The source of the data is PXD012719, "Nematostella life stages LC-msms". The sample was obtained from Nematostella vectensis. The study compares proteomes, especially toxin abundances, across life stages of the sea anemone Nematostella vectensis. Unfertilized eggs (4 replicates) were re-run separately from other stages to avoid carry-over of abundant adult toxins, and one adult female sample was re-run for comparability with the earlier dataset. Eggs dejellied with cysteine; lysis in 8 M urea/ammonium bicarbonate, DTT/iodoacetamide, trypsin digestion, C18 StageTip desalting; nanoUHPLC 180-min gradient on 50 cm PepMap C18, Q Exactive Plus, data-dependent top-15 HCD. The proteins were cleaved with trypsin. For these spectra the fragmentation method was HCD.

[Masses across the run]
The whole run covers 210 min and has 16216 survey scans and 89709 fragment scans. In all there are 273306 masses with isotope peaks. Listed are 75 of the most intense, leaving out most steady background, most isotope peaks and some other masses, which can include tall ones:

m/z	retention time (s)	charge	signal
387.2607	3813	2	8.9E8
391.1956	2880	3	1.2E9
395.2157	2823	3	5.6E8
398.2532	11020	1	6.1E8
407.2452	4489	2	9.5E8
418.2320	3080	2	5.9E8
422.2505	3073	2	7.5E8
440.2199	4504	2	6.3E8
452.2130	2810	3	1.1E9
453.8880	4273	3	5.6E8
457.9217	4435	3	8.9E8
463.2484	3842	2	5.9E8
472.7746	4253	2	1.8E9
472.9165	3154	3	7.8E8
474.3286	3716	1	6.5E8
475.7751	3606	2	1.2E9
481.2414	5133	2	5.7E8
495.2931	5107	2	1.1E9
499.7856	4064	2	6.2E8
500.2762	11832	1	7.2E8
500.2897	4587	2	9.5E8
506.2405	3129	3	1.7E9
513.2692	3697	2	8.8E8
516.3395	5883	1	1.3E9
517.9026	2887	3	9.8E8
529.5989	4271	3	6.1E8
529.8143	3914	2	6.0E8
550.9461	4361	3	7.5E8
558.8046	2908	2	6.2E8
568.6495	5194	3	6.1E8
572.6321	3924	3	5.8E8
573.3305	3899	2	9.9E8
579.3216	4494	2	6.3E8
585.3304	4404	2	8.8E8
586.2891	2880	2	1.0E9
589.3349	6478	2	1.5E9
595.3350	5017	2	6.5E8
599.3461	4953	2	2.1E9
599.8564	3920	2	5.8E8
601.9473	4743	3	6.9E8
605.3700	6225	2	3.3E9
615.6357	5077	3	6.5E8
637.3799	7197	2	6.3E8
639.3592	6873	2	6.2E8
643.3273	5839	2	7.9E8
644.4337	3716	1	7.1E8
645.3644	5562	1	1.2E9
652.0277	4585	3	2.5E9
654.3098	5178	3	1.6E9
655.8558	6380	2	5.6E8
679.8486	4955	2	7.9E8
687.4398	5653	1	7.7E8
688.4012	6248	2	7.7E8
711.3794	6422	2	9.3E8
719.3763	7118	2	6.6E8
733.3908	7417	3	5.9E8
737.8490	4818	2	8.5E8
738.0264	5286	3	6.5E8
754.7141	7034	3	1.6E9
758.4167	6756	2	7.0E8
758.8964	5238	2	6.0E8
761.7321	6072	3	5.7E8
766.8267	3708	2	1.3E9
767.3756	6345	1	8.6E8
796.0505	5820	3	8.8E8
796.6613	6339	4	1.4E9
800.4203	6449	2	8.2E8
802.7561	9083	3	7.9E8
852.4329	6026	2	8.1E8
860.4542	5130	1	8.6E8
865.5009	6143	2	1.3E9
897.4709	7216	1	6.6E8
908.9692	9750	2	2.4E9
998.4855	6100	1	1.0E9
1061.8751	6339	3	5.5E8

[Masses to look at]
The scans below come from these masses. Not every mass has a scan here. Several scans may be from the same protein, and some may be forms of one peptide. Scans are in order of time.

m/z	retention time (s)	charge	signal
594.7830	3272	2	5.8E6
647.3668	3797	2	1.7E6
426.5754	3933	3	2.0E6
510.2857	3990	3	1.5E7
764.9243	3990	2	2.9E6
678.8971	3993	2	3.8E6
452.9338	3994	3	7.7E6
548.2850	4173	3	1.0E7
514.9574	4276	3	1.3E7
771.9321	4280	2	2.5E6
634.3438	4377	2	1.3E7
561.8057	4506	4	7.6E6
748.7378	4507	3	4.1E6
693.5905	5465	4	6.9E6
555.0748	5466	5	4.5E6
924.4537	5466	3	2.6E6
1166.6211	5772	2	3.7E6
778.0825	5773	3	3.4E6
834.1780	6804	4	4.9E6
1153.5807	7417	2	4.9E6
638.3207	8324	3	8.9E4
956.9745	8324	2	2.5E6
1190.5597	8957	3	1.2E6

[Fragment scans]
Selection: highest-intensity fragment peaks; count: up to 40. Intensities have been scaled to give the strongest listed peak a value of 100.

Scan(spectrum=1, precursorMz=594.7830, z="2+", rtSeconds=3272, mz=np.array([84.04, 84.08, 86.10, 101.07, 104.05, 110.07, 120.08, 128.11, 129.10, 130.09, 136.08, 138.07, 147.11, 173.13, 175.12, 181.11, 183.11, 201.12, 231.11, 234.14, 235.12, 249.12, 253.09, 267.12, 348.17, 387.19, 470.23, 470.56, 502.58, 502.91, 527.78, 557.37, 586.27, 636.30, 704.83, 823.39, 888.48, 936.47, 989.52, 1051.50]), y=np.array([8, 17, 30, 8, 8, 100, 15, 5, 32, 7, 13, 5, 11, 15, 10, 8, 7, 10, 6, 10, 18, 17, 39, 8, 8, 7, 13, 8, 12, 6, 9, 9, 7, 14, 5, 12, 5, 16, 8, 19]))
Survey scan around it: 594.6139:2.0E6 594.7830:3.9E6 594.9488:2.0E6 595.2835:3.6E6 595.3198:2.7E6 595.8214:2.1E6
Peptide: HDINC[+57.0215]FINR
Estimated probability: 99%
Other possibilities: none in contention
Protein: T-complex protein 1 subunit beta (NEMVEDRAFT_v1g191440, A7SMT1)
Assignments: 110.07 -> H immonium; 253.09 -> b2; 86.10 -> L/I immonium; 1051.50 -> y8; 936.47 -> y7; 120.08 -> F immonium; 823.39 -> y6; 175.12 -> y1; 348.17 -> b3-H2O; 586.27 -> precursor-NH3 2+

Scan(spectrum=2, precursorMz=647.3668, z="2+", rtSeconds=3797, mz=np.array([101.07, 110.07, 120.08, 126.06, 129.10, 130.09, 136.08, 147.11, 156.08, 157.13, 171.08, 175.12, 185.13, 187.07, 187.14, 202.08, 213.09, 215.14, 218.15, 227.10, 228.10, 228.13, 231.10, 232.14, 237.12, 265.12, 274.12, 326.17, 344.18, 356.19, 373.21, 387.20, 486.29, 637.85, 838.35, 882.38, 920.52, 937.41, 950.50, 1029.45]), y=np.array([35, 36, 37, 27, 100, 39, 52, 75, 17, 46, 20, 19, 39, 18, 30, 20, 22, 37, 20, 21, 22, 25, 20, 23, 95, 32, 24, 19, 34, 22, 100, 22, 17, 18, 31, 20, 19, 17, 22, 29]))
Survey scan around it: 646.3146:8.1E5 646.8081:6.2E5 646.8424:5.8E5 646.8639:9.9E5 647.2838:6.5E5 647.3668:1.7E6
Peptide: ETIINHVIPEK isolated at M+1
Estimated probability: 99%
Other possibilities: none in contention
Protein: S-adenosylmethionine synthase (NEMVEDRAFT_v1g181936, A7RTZ9)
Assignments: 373.21 -> y3; 129.10 -> y1-H2O; 147.11 -> y1; 130.09 -> y1-NH3; 110.07 -> H immonium; 344.18 -> b3; 213.09 -> b2-H2O; 231.10 -> b2; 326.17 -> b3-H2O; 920.52 -> b8; 637.85 -> precursor-H2O 2+; 486.29 -> y4

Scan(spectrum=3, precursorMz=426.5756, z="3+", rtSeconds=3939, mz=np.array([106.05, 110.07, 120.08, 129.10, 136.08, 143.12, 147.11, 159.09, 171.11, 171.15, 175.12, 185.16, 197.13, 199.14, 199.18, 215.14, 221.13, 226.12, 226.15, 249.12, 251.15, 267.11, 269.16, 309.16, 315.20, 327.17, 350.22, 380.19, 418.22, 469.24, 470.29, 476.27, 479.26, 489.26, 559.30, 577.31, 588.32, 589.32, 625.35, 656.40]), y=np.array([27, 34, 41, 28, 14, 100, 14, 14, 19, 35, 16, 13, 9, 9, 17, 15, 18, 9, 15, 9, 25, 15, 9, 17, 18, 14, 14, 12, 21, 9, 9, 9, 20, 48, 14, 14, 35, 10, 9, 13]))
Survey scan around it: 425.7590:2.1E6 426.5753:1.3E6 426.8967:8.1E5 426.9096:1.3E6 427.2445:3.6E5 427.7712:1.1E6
Peptide: IHPQTIVAGWR
Estimated probability: 99%
Other possibilities: none in contention
Protein: T-complex protein 1 subunit beta (NEMVEDRAFT_v1g191440, A7SMT1)
Assignments: 489.26 -> y4; 588.32 -> y5; 110.07 -> H immonium; 251.15 -> b2; 418.22 -> y3; 309.16 -> int. PQT-H2O; 175.12 -> y1; 327.17 -> int. PQT; 577.31 -> b5; 159.09 -> W immonium; 559.30 -> b5-H2O; 476.27 -> b4

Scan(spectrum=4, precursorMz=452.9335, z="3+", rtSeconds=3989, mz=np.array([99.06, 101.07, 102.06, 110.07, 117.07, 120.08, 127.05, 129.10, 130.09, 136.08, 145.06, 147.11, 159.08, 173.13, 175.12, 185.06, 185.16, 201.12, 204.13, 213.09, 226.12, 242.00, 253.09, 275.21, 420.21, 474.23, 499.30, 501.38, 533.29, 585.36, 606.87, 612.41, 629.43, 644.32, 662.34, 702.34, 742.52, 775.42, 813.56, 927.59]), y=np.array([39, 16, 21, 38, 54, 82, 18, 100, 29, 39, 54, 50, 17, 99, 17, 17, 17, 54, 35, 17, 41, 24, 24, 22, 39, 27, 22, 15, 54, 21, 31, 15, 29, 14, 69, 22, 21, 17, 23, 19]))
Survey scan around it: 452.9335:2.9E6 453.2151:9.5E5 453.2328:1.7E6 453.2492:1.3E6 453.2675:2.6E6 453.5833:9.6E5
Peptide: GSGDLNAIQIIKK
Estimated probability: 99%
Other possibilities: none in contention
Protein: T-complex protein 1 subunit beta (NEMVEDRAFT_v1g191440, A7SMT1)
Assignments: 129.10 -> y1-H2O; 145.06 -> b2; 117.07 -> a2; 147.11 -> y1; 606.87 -> y11 2+; 130.09 -> y1-NH3; 629.43 -> y5; 813.56 -> y7; 275.21 -> y2; 742.52 -> y6; 927.59 -> y8; 127.05 -> b2-H2O; 101.07 -> Q immonium; 612.41 -> y5-NH3

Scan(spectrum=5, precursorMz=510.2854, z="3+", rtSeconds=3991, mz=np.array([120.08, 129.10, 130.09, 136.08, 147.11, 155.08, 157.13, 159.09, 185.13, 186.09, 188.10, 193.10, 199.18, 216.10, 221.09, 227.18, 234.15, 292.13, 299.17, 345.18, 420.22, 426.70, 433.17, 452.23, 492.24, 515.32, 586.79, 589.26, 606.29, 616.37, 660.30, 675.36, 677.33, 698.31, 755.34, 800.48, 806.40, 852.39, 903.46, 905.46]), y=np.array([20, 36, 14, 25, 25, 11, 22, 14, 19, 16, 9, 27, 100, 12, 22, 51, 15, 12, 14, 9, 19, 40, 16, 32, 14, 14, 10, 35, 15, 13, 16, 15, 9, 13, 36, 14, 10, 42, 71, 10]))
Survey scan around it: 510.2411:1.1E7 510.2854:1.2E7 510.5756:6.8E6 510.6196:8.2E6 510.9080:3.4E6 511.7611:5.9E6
Peptide: ILIANTPMDADKVK
Estimated probability: 90%
Other possibilities: none in contention
Protein: a variant or close relative of T-complex protein 1 subunit beta (NEMVEDRAFT_v1g191440, A7SMT1)
Assignments: 199.18 -> a2; 903.46 -> y8; 227.18 -> b2; 129.10 -> y1-H2O; 452.23 -> y8 2+; 147.11 -> y1; 675.36 -> y6; 299.17 -> int. IAN; 130.09 -> y1-NH3; 806.40 -> y7

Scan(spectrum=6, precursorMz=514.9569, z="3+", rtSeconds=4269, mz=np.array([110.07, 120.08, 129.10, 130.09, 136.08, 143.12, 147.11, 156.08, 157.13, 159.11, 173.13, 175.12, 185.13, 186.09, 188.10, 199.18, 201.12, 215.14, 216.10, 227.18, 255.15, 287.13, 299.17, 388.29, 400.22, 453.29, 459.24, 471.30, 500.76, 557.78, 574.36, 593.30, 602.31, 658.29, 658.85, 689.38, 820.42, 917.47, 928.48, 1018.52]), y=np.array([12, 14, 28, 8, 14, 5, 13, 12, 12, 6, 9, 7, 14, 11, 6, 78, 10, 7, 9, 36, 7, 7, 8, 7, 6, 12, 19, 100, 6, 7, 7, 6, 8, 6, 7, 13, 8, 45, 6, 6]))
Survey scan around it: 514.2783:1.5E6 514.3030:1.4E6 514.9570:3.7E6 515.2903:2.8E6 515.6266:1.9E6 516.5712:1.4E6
Peptide: ILIANTPMDADKIK
Estimated probability: 99%
Other possibilities: none in contention
Protein: T-complex protein 1 subunit beta (NEMVEDRAFT_v1g191440, A7SMT1)
Assignments: 199.18 -> a2; 917.47 -> y8; 227.18 -> b2; 129.10 -> y1-H2O; 459.24 -> y8 2+; 185.13 -> int. IA; 147.11 -> y1; 689.38 -> y6; 157.13 -> int. IA-CO; 186.09 -> int. AN; 216.10 -> int. NT; 602.31 -> y11 2+; 299.17 -> int. IAN; 820.42 -> y7; 130.09 -> y1-NH3; 658.85 -> y12 2+; 574.36 -> y5; 557.78 -> y10-H2O 2+; 287.13 -> int. ANT; 388.29 -> y3; 658.29 -> int. PMDADK; 188.10 -> int. NT-CO; 500.76 -> y9-H2O 2+; 400.22 -> int. IANT; 593.30 -> y11-H2O 2+; 1018.52 -> y9

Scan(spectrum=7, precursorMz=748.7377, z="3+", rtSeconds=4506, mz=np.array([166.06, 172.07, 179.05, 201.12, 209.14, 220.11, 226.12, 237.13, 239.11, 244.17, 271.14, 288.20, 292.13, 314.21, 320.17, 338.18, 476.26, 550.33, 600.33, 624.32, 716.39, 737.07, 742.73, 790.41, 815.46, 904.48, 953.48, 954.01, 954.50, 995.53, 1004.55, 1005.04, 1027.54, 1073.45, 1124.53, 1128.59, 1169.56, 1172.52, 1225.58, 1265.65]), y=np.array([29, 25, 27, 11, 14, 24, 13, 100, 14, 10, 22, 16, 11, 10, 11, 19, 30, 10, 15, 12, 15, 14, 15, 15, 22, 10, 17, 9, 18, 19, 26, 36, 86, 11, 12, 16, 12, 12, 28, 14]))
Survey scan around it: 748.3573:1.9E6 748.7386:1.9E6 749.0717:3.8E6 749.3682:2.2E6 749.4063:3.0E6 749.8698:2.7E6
Peptide: VHTVLISTQHTPDVGIEEIR
Estimated probability: 99%
Other possibilities: none in contention
Protein: S-adenosylmethionine synthase (NEMVEDRAFT_v1g181936, A7RTZ9)
Assignments: 237.13 -> b2; 1027.54 -> y9; 1004.55 -> y18 2+; 815.46 -> y7; 995.53 -> y18-H2O 2+; 338.18 -> b3; 1128.59 -> y10; 288.20 -> y2; 742.73 -> precursor-H2O 3+; 600.33 -> b11-H2O 2+; 716.39 -> y6; 239.11 -> int. HT; 1265.65 -> y11; 209.14 -> a2; 624.32 -> y11-H2O 2+; 320.17 -> b3-H2O; 201.12 -> int. TV; 314.21 -> int. TVL; 904.48 -> y16 2+; 550.33 -> b5; 954.01 -> y17 2+

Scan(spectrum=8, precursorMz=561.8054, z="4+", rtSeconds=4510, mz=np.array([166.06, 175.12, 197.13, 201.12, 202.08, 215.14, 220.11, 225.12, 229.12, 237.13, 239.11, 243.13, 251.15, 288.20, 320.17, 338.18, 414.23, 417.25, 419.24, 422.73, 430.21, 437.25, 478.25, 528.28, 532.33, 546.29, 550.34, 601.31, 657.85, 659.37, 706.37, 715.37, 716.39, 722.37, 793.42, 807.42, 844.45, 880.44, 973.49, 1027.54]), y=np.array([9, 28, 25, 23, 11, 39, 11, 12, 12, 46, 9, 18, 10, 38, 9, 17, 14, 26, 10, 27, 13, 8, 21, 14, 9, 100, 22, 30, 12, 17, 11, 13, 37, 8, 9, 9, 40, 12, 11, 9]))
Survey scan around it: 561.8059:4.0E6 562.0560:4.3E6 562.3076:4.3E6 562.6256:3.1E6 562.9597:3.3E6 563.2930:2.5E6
The same neutral mass as scan 7, in a different charge state and at about the same time. Recurring here: scan 7's b2, b3, b5, y2, y6 and y9.
Peptide: VHTVLISTQHTPDVGIEEIR
Estimated probability: 99%
Other possibilities: none in contention
Protein: S-adenosylmethionine synthase (NEMVEDRAFT_v1g181936, A7RTZ9)
Assignments: 546.29 -> y4; 237.13 -> b2; 215.14 -> int. IE-CO; 288.20 -> y2; 716.39 -> y6; 175.12 -> y1; 417.25 -> y3; 201.12 -> int. TV; 550.34 -> b5; 243.13 -> int. IE; 338.18 -> b3; 659.37 -> y5; 528.28 -> y4-H2O; 715.37 -> b13 2+; 225.12 -> int. IE-H2O; 706.37 -> b13-H2O 2+; 419.24 -> b4-H2O; 1027.54 -> y9; 239.11 -> int. HT; 532.33 -> b5-H2O; 793.42 -> b15 2+; 320.17 -> b3-H2O; 437.25 -> b4

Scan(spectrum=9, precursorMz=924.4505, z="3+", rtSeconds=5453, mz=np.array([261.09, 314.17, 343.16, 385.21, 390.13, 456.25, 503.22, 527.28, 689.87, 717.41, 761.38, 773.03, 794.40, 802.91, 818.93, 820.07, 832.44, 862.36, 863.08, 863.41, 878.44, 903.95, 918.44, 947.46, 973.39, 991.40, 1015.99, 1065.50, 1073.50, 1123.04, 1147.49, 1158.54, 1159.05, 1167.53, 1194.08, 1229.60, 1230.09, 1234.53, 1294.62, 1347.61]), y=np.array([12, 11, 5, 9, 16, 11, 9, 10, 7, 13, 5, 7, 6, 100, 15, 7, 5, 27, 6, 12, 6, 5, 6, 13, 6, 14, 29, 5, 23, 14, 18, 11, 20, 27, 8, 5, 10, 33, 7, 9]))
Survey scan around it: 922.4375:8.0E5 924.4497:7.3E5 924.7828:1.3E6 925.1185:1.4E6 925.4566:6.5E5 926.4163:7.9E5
Peptide: ALEAAAVDHSSDPEKFRDDLMNIAR
Estimated probability: 99%
Other possibilities: none in contention
Protein: a variant or close relative of T-complex protein 1 subunit beta (NEMVEDRAFT_v1g191440, A7SMT1)
Assignments: 802.91 -> y13 2+; 1015.99 -> y17 2+; 1167.53 -> b12; 1073.50 -> y18 2+; 1123.04 -> y19 2+; 717.41 -> y6; 947.46 -> y8; 863.41 -> y23 3+ isotope; 314.17 -> b3; 456.25 -> b5; 527.28 -> b6; 385.21 -> b4; 1194.08 -> y21 2+; 689.87 -> y11 2+; 820.07 -> y22 3+; 863.08 -> y23 3+; 878.44 -> b9; 918.44 -> precursor-H2O 3+; 794.40 -> y13-NH3 2+; 903.95 -> y15 2+; 1229.60 -> y22 2+; 832.44 -> y7; 343.16 -> int. EAAA

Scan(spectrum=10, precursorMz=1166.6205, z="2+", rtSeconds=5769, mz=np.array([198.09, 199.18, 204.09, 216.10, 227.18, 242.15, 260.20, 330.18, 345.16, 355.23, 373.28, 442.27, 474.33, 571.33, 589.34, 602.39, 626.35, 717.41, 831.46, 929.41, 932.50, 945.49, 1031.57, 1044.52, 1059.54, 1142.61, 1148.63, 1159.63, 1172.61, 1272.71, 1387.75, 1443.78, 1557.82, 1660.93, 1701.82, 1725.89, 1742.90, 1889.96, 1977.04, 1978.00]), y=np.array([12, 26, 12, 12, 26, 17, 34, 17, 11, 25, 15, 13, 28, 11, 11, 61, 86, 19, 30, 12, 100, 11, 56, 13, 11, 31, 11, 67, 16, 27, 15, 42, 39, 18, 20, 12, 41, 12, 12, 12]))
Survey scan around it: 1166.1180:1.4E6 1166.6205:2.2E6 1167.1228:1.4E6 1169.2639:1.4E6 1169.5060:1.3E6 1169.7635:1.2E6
Peptide: ILQSFGQNGNIQVTNDGATILK isolated at M+1
Estimated probability: 90%
Other possibilities: none in contention
Assignments: 932.50 -> y9; 1159.63 -> y11; 602.39 -> y6; 1031.57 -> y10; 1443.78 -> y14; 1742.90 -> y17; 1557.82 -> y15; 260.20 -> y2; 1142.61 -> y11-NH3; 831.46 -> y8; 474.33 -> y4; 1272.71 -> y12; 227.18 -> b2; 199.18 -> a2; 355.23 -> b3; 717.41 -> y7; 242.15 -> int. LQ; 1172.61 -> b11; 373.28 -> y3; 442.27 -> b4; 1044.52 -> y20-NH3 2+; 198.09 -> int. QS-H2O; 1725.89 -> y17-NH3; 1889.96 -> y18; 216.10 -> int. QS; 571.33 -> b5-H2O; 589.34 -> b5

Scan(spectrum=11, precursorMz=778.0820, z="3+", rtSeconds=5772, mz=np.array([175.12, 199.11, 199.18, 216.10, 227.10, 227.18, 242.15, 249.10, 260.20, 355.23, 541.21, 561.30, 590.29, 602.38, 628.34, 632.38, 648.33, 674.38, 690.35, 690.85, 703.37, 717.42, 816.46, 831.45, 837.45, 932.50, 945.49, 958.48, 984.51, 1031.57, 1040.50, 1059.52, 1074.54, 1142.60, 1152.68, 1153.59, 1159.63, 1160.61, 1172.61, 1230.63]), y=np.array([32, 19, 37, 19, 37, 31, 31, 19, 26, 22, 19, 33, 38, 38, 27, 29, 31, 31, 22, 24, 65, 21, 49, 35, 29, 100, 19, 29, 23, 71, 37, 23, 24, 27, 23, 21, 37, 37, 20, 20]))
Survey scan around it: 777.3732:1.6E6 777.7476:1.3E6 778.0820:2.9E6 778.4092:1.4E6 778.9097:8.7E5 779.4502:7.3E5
Peptide: ILQSFGQNGNIQVTNDGATILK isolated at M+1
Estimated probability: 90%
Other possibilities: none in contention
Assignments: 932.50 -> y9; 1031.57 -> y10; 602.38 -> y6; 1159.63 -> y11; 199.18 -> a2; 831.45 -> y8; 242.15 -> int. LQ; 227.18 -> b2; 628.34 -> b6-H2O; 1142.60 -> y11-NH3; 260.20 -> y2; 1059.52 -> b10; 355.23 -> b3; 717.42 -> y7; 1172.61 -> b11; 216.10 -> int. QS; 945.49 -> b9

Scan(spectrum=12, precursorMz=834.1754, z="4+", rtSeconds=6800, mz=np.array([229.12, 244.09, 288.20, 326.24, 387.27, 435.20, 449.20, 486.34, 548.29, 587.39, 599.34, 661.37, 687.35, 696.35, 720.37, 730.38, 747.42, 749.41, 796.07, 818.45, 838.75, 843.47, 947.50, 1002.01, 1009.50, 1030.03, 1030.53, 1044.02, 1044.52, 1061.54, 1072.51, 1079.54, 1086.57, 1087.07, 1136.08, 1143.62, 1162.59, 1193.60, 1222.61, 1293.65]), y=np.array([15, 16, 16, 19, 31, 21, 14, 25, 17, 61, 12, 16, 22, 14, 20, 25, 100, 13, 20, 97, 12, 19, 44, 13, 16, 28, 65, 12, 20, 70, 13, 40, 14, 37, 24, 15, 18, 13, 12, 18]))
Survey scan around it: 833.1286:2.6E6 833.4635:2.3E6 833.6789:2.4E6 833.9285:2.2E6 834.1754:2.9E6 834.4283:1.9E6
Peptide: KIEEVMIGEDKLIHFSGC[+57.0215]ALNEAC[+57.0215]TVVIR isolated at M+2
Estimated probability: 99%
Other possibilities: none in contention
Protein: T-complex protein 1 subunit beta (NEMVEDRAFT_v1g191440, A7SMT1)
Assignments: 747.42 -> y6; 818.45 -> y7; 1061.54 -> y9; 1030.53 -> y18 2+; 587.39 -> y5; 947.50 -> y8; 1079.54 -> b19 2+; 387.27 -> y3; 730.38 -> b6; 486.34 -> y4; 1136.08 -> b20 2+; 687.35 -> y18 3+; 1044.52 -> y9-NH3; 843.47 -> b7; 244.09 -> int. NE; 288.20 -> y2; 229.12 -> int. EV; 696.35 -> b18 3+; 1044.02 -> b18 2+; 838.75 -> b22 3+; 599.34 -> b5

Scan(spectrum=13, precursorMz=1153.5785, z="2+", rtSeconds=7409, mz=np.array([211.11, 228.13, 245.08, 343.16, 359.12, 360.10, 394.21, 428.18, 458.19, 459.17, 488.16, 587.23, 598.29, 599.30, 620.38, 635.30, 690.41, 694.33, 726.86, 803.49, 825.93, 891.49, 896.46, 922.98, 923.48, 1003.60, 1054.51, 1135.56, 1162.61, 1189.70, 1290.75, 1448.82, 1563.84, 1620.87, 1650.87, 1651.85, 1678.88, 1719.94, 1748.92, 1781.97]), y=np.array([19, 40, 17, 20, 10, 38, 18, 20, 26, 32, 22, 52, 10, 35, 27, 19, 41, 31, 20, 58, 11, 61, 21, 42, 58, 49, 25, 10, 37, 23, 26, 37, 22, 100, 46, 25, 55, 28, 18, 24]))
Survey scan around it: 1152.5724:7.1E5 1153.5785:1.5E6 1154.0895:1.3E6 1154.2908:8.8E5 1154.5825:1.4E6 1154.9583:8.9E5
Peptide: VQDDEVGDGTTSVTVLTSELLK
Estimated probability: 90%
Other possibilities: none in contention
Protein: T-complex protein 1 subunit beta (NEMVEDRAFT_v1g191440, A7SMT1)
Assignments: 1620.87 -> y16; 803.49 -> y7; 587.23 -> b5; 1003.60 -> y9; 690.41 -> y6; 228.13 -> b2; 360.10 -> int. DDE; 1448.82 -> y14; 459.17 -> int. DDEV; 1719.94 -> y17; 1290.75 -> y12; 458.19 -> b4; 1189.70 -> y11; 488.16 -> int. QDDE; 1563.84 -> y15; 343.16 -> b3; 211.11 -> b2-NH3; 245.08 -> int. DE; 359.12 -> int. QDD

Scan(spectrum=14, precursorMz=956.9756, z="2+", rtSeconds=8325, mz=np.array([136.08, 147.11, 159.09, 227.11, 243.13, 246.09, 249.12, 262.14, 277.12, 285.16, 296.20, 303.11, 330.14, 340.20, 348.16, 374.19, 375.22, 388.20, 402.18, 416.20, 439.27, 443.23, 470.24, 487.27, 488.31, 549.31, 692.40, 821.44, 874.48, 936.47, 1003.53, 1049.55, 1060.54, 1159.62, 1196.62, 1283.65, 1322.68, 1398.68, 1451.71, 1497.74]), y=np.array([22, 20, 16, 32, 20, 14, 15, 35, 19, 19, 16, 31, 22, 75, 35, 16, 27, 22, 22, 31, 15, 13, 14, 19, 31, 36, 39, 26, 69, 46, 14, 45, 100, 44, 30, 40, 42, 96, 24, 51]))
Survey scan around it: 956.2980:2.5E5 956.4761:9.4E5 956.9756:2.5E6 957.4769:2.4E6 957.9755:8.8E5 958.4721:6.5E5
Peptide: LGGGMVDSFLDEGFLLDK
Estimated probability: 99%
Other possibilities: none in contention
Protein: T-complex protein 1 subunit beta (NEMVEDRAFT_v1g191440, A7SMT1)
Assignments: 1398.68 -> y12; 1497.74 -> y13; 936.47 -> y8; 1049.55 -> y9; 1283.65 -> y11; 692.40 -> y6; 262.14 -> y2; 303.11 -> int. GGGM; 488.31 -> y4; 416.20 -> b5; 1196.62 -> y10; 375.22 -> y3; 821.44 -> y7; 388.20 -> a5; 147.11 -> y1; 285.16 -> b4; 246.09 -> int. GGM

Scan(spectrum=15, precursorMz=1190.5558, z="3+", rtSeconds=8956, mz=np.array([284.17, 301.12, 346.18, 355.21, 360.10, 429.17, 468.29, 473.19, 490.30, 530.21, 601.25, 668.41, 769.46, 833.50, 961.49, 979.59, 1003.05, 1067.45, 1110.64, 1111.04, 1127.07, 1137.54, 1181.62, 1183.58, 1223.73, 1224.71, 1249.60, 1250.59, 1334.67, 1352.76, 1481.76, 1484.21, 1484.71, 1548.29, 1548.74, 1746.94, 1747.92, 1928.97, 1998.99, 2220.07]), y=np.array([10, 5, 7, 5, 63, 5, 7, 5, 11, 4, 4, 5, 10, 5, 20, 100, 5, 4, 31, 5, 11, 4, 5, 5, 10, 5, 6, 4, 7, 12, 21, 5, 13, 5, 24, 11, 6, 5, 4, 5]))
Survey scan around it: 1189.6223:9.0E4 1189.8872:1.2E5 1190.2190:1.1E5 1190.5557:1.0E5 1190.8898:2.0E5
Peptide: DDEIGAGDQ[+0.9840]GLMFGYATDETEELMPLTTVLAHK isolated at M+1
Estimated probability: 50%
Other possibilities: DDEIGAGDQGLMFGYATDETEELMPLTTVLAHK isolated at M+2 (confidence 40%)
Either deamidation, or the instrument picked a heavier isotope.
Protein: S-adenosylmethionine synthase (NEMVEDRAFT_v1g181936, A7RTZ9)
Assignments (first sequence): 979.59 -> y9; 360.10 -> b3; 1110.64 -> y10; 1548.74 -> y29 2+; 1484.71 -> y27 2+; 1352.76 -> y12; 490.30 -> y9 2+; 284.17 -> y2; 1223.73 -> y11; 769.46 -> y7; 468.29 -> y4; 668.41 -> y6; 1183.58 -> y21 2+; 473.19 -> b4; 355.21 -> y3; 301.12 -> int. GAGD; 530.21 -> b5; 601.25 -> b6; 1998.99 -> y18

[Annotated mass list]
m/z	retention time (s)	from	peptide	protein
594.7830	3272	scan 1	HDINC[+57.0215]FINR	T-complex protein 1 subunit beta (A7SMT1)
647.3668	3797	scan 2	ETIINHVIPEK isolated at M+1	S-adenosylmethionine synthase (A7RTZ9)
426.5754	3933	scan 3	IHPQTIVAGWR	T-complex protein 1 subunit beta (A7SMT1)
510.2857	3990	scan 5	ILIANTPMDADKVK	a variant or close relative of T-complex protein 1 subunit beta (A7SMT1)
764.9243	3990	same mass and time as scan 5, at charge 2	ILIANTPMDADKVK	a variant or close relative of T-complex protein 1 subunit beta (A7SMT1)
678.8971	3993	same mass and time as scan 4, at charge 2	GSGDLNAIQIIKK	T-complex protein 1 subunit beta (A7SMT1)
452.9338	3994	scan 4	GSGDLNAIQIIKK	T-complex protein 1 subunit beta (A7SMT1)
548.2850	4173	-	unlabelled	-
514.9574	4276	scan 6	ILIANTPMDADKIK	T-complex protein 1 subunit beta (A7SMT1)
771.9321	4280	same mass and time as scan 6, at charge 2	ILIANTPMDADKIK	T-complex protein 1 subunit beta (A7SMT1)
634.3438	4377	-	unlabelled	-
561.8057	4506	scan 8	VHTVLISTQHTPDVGIEEIR	S-adenosylmethionine synthase (A7RTZ9)
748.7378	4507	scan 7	VHTVLISTQHTPDVGIEEIR	S-adenosylmethionine synthase (A7RTZ9)
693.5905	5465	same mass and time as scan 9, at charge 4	ALEAAAVDHSSDPEKFRDDLMNIAR	a variant or close relative of T-complex protein 1 subunit beta (A7SMT1)
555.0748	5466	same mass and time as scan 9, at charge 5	ALEAAAVDHSSDPEKFRDDLMNIAR	a variant or close relative of T-complex protein 1 subunit beta (A7SMT1)
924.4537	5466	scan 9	ALEAAAVDHSSDPEKFRDDLMNIAR	a variant or close relative of T-complex protein 1 subunit beta (A7SMT1)
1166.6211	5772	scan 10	ILQSFGQNGNIQVTNDGATILK isolated at M+1	-
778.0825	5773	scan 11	ILQSFGQNGNIQVTNDGATILK isolated at M+1	-
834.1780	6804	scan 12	KIEEVMIGEDKLIHFSGC[+57.0215]ALNEAC[+57.0215]TVVIR isolated at M+2	T-complex protein 1 subunit beta (A7SMT1)
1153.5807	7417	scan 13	VQDDEVGDGTTSVTVLTSELLK	T-complex protein 1 subunit beta (A7SMT1)
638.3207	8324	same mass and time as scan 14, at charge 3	LGGGMVDSFLDEGFLLDK	T-complex protein 1 subunit beta (A7SMT1)
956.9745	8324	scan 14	LGGGMVDSFLDEGFLLDK	T-complex protein 1 subunit beta (A7SMT1)
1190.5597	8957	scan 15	DDEIGAGDQ[+0.9840]GLMFGYATDETEELMPLTTVLAHK isolated at M+1 (uncertain)	S-adenosylmethionine synthase (A7RTZ9)

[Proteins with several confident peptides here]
- Scans 1, 3, 4, 5, 6, 9, 12, 13 and 14: 9 peptides of T-complex protein 1 subunit beta (NEMVEDRAFT_v1g191440, A7SMT1) or of its close relatives.
- Scans 2, 7, 8 and 15: 3 peptides of S-adenosylmethionine synthase (NEMVEDRAFT_v1g181936, A7RTZ9). These scans cover residues 161-193, 234-253 and 258-268 of its 428 residues.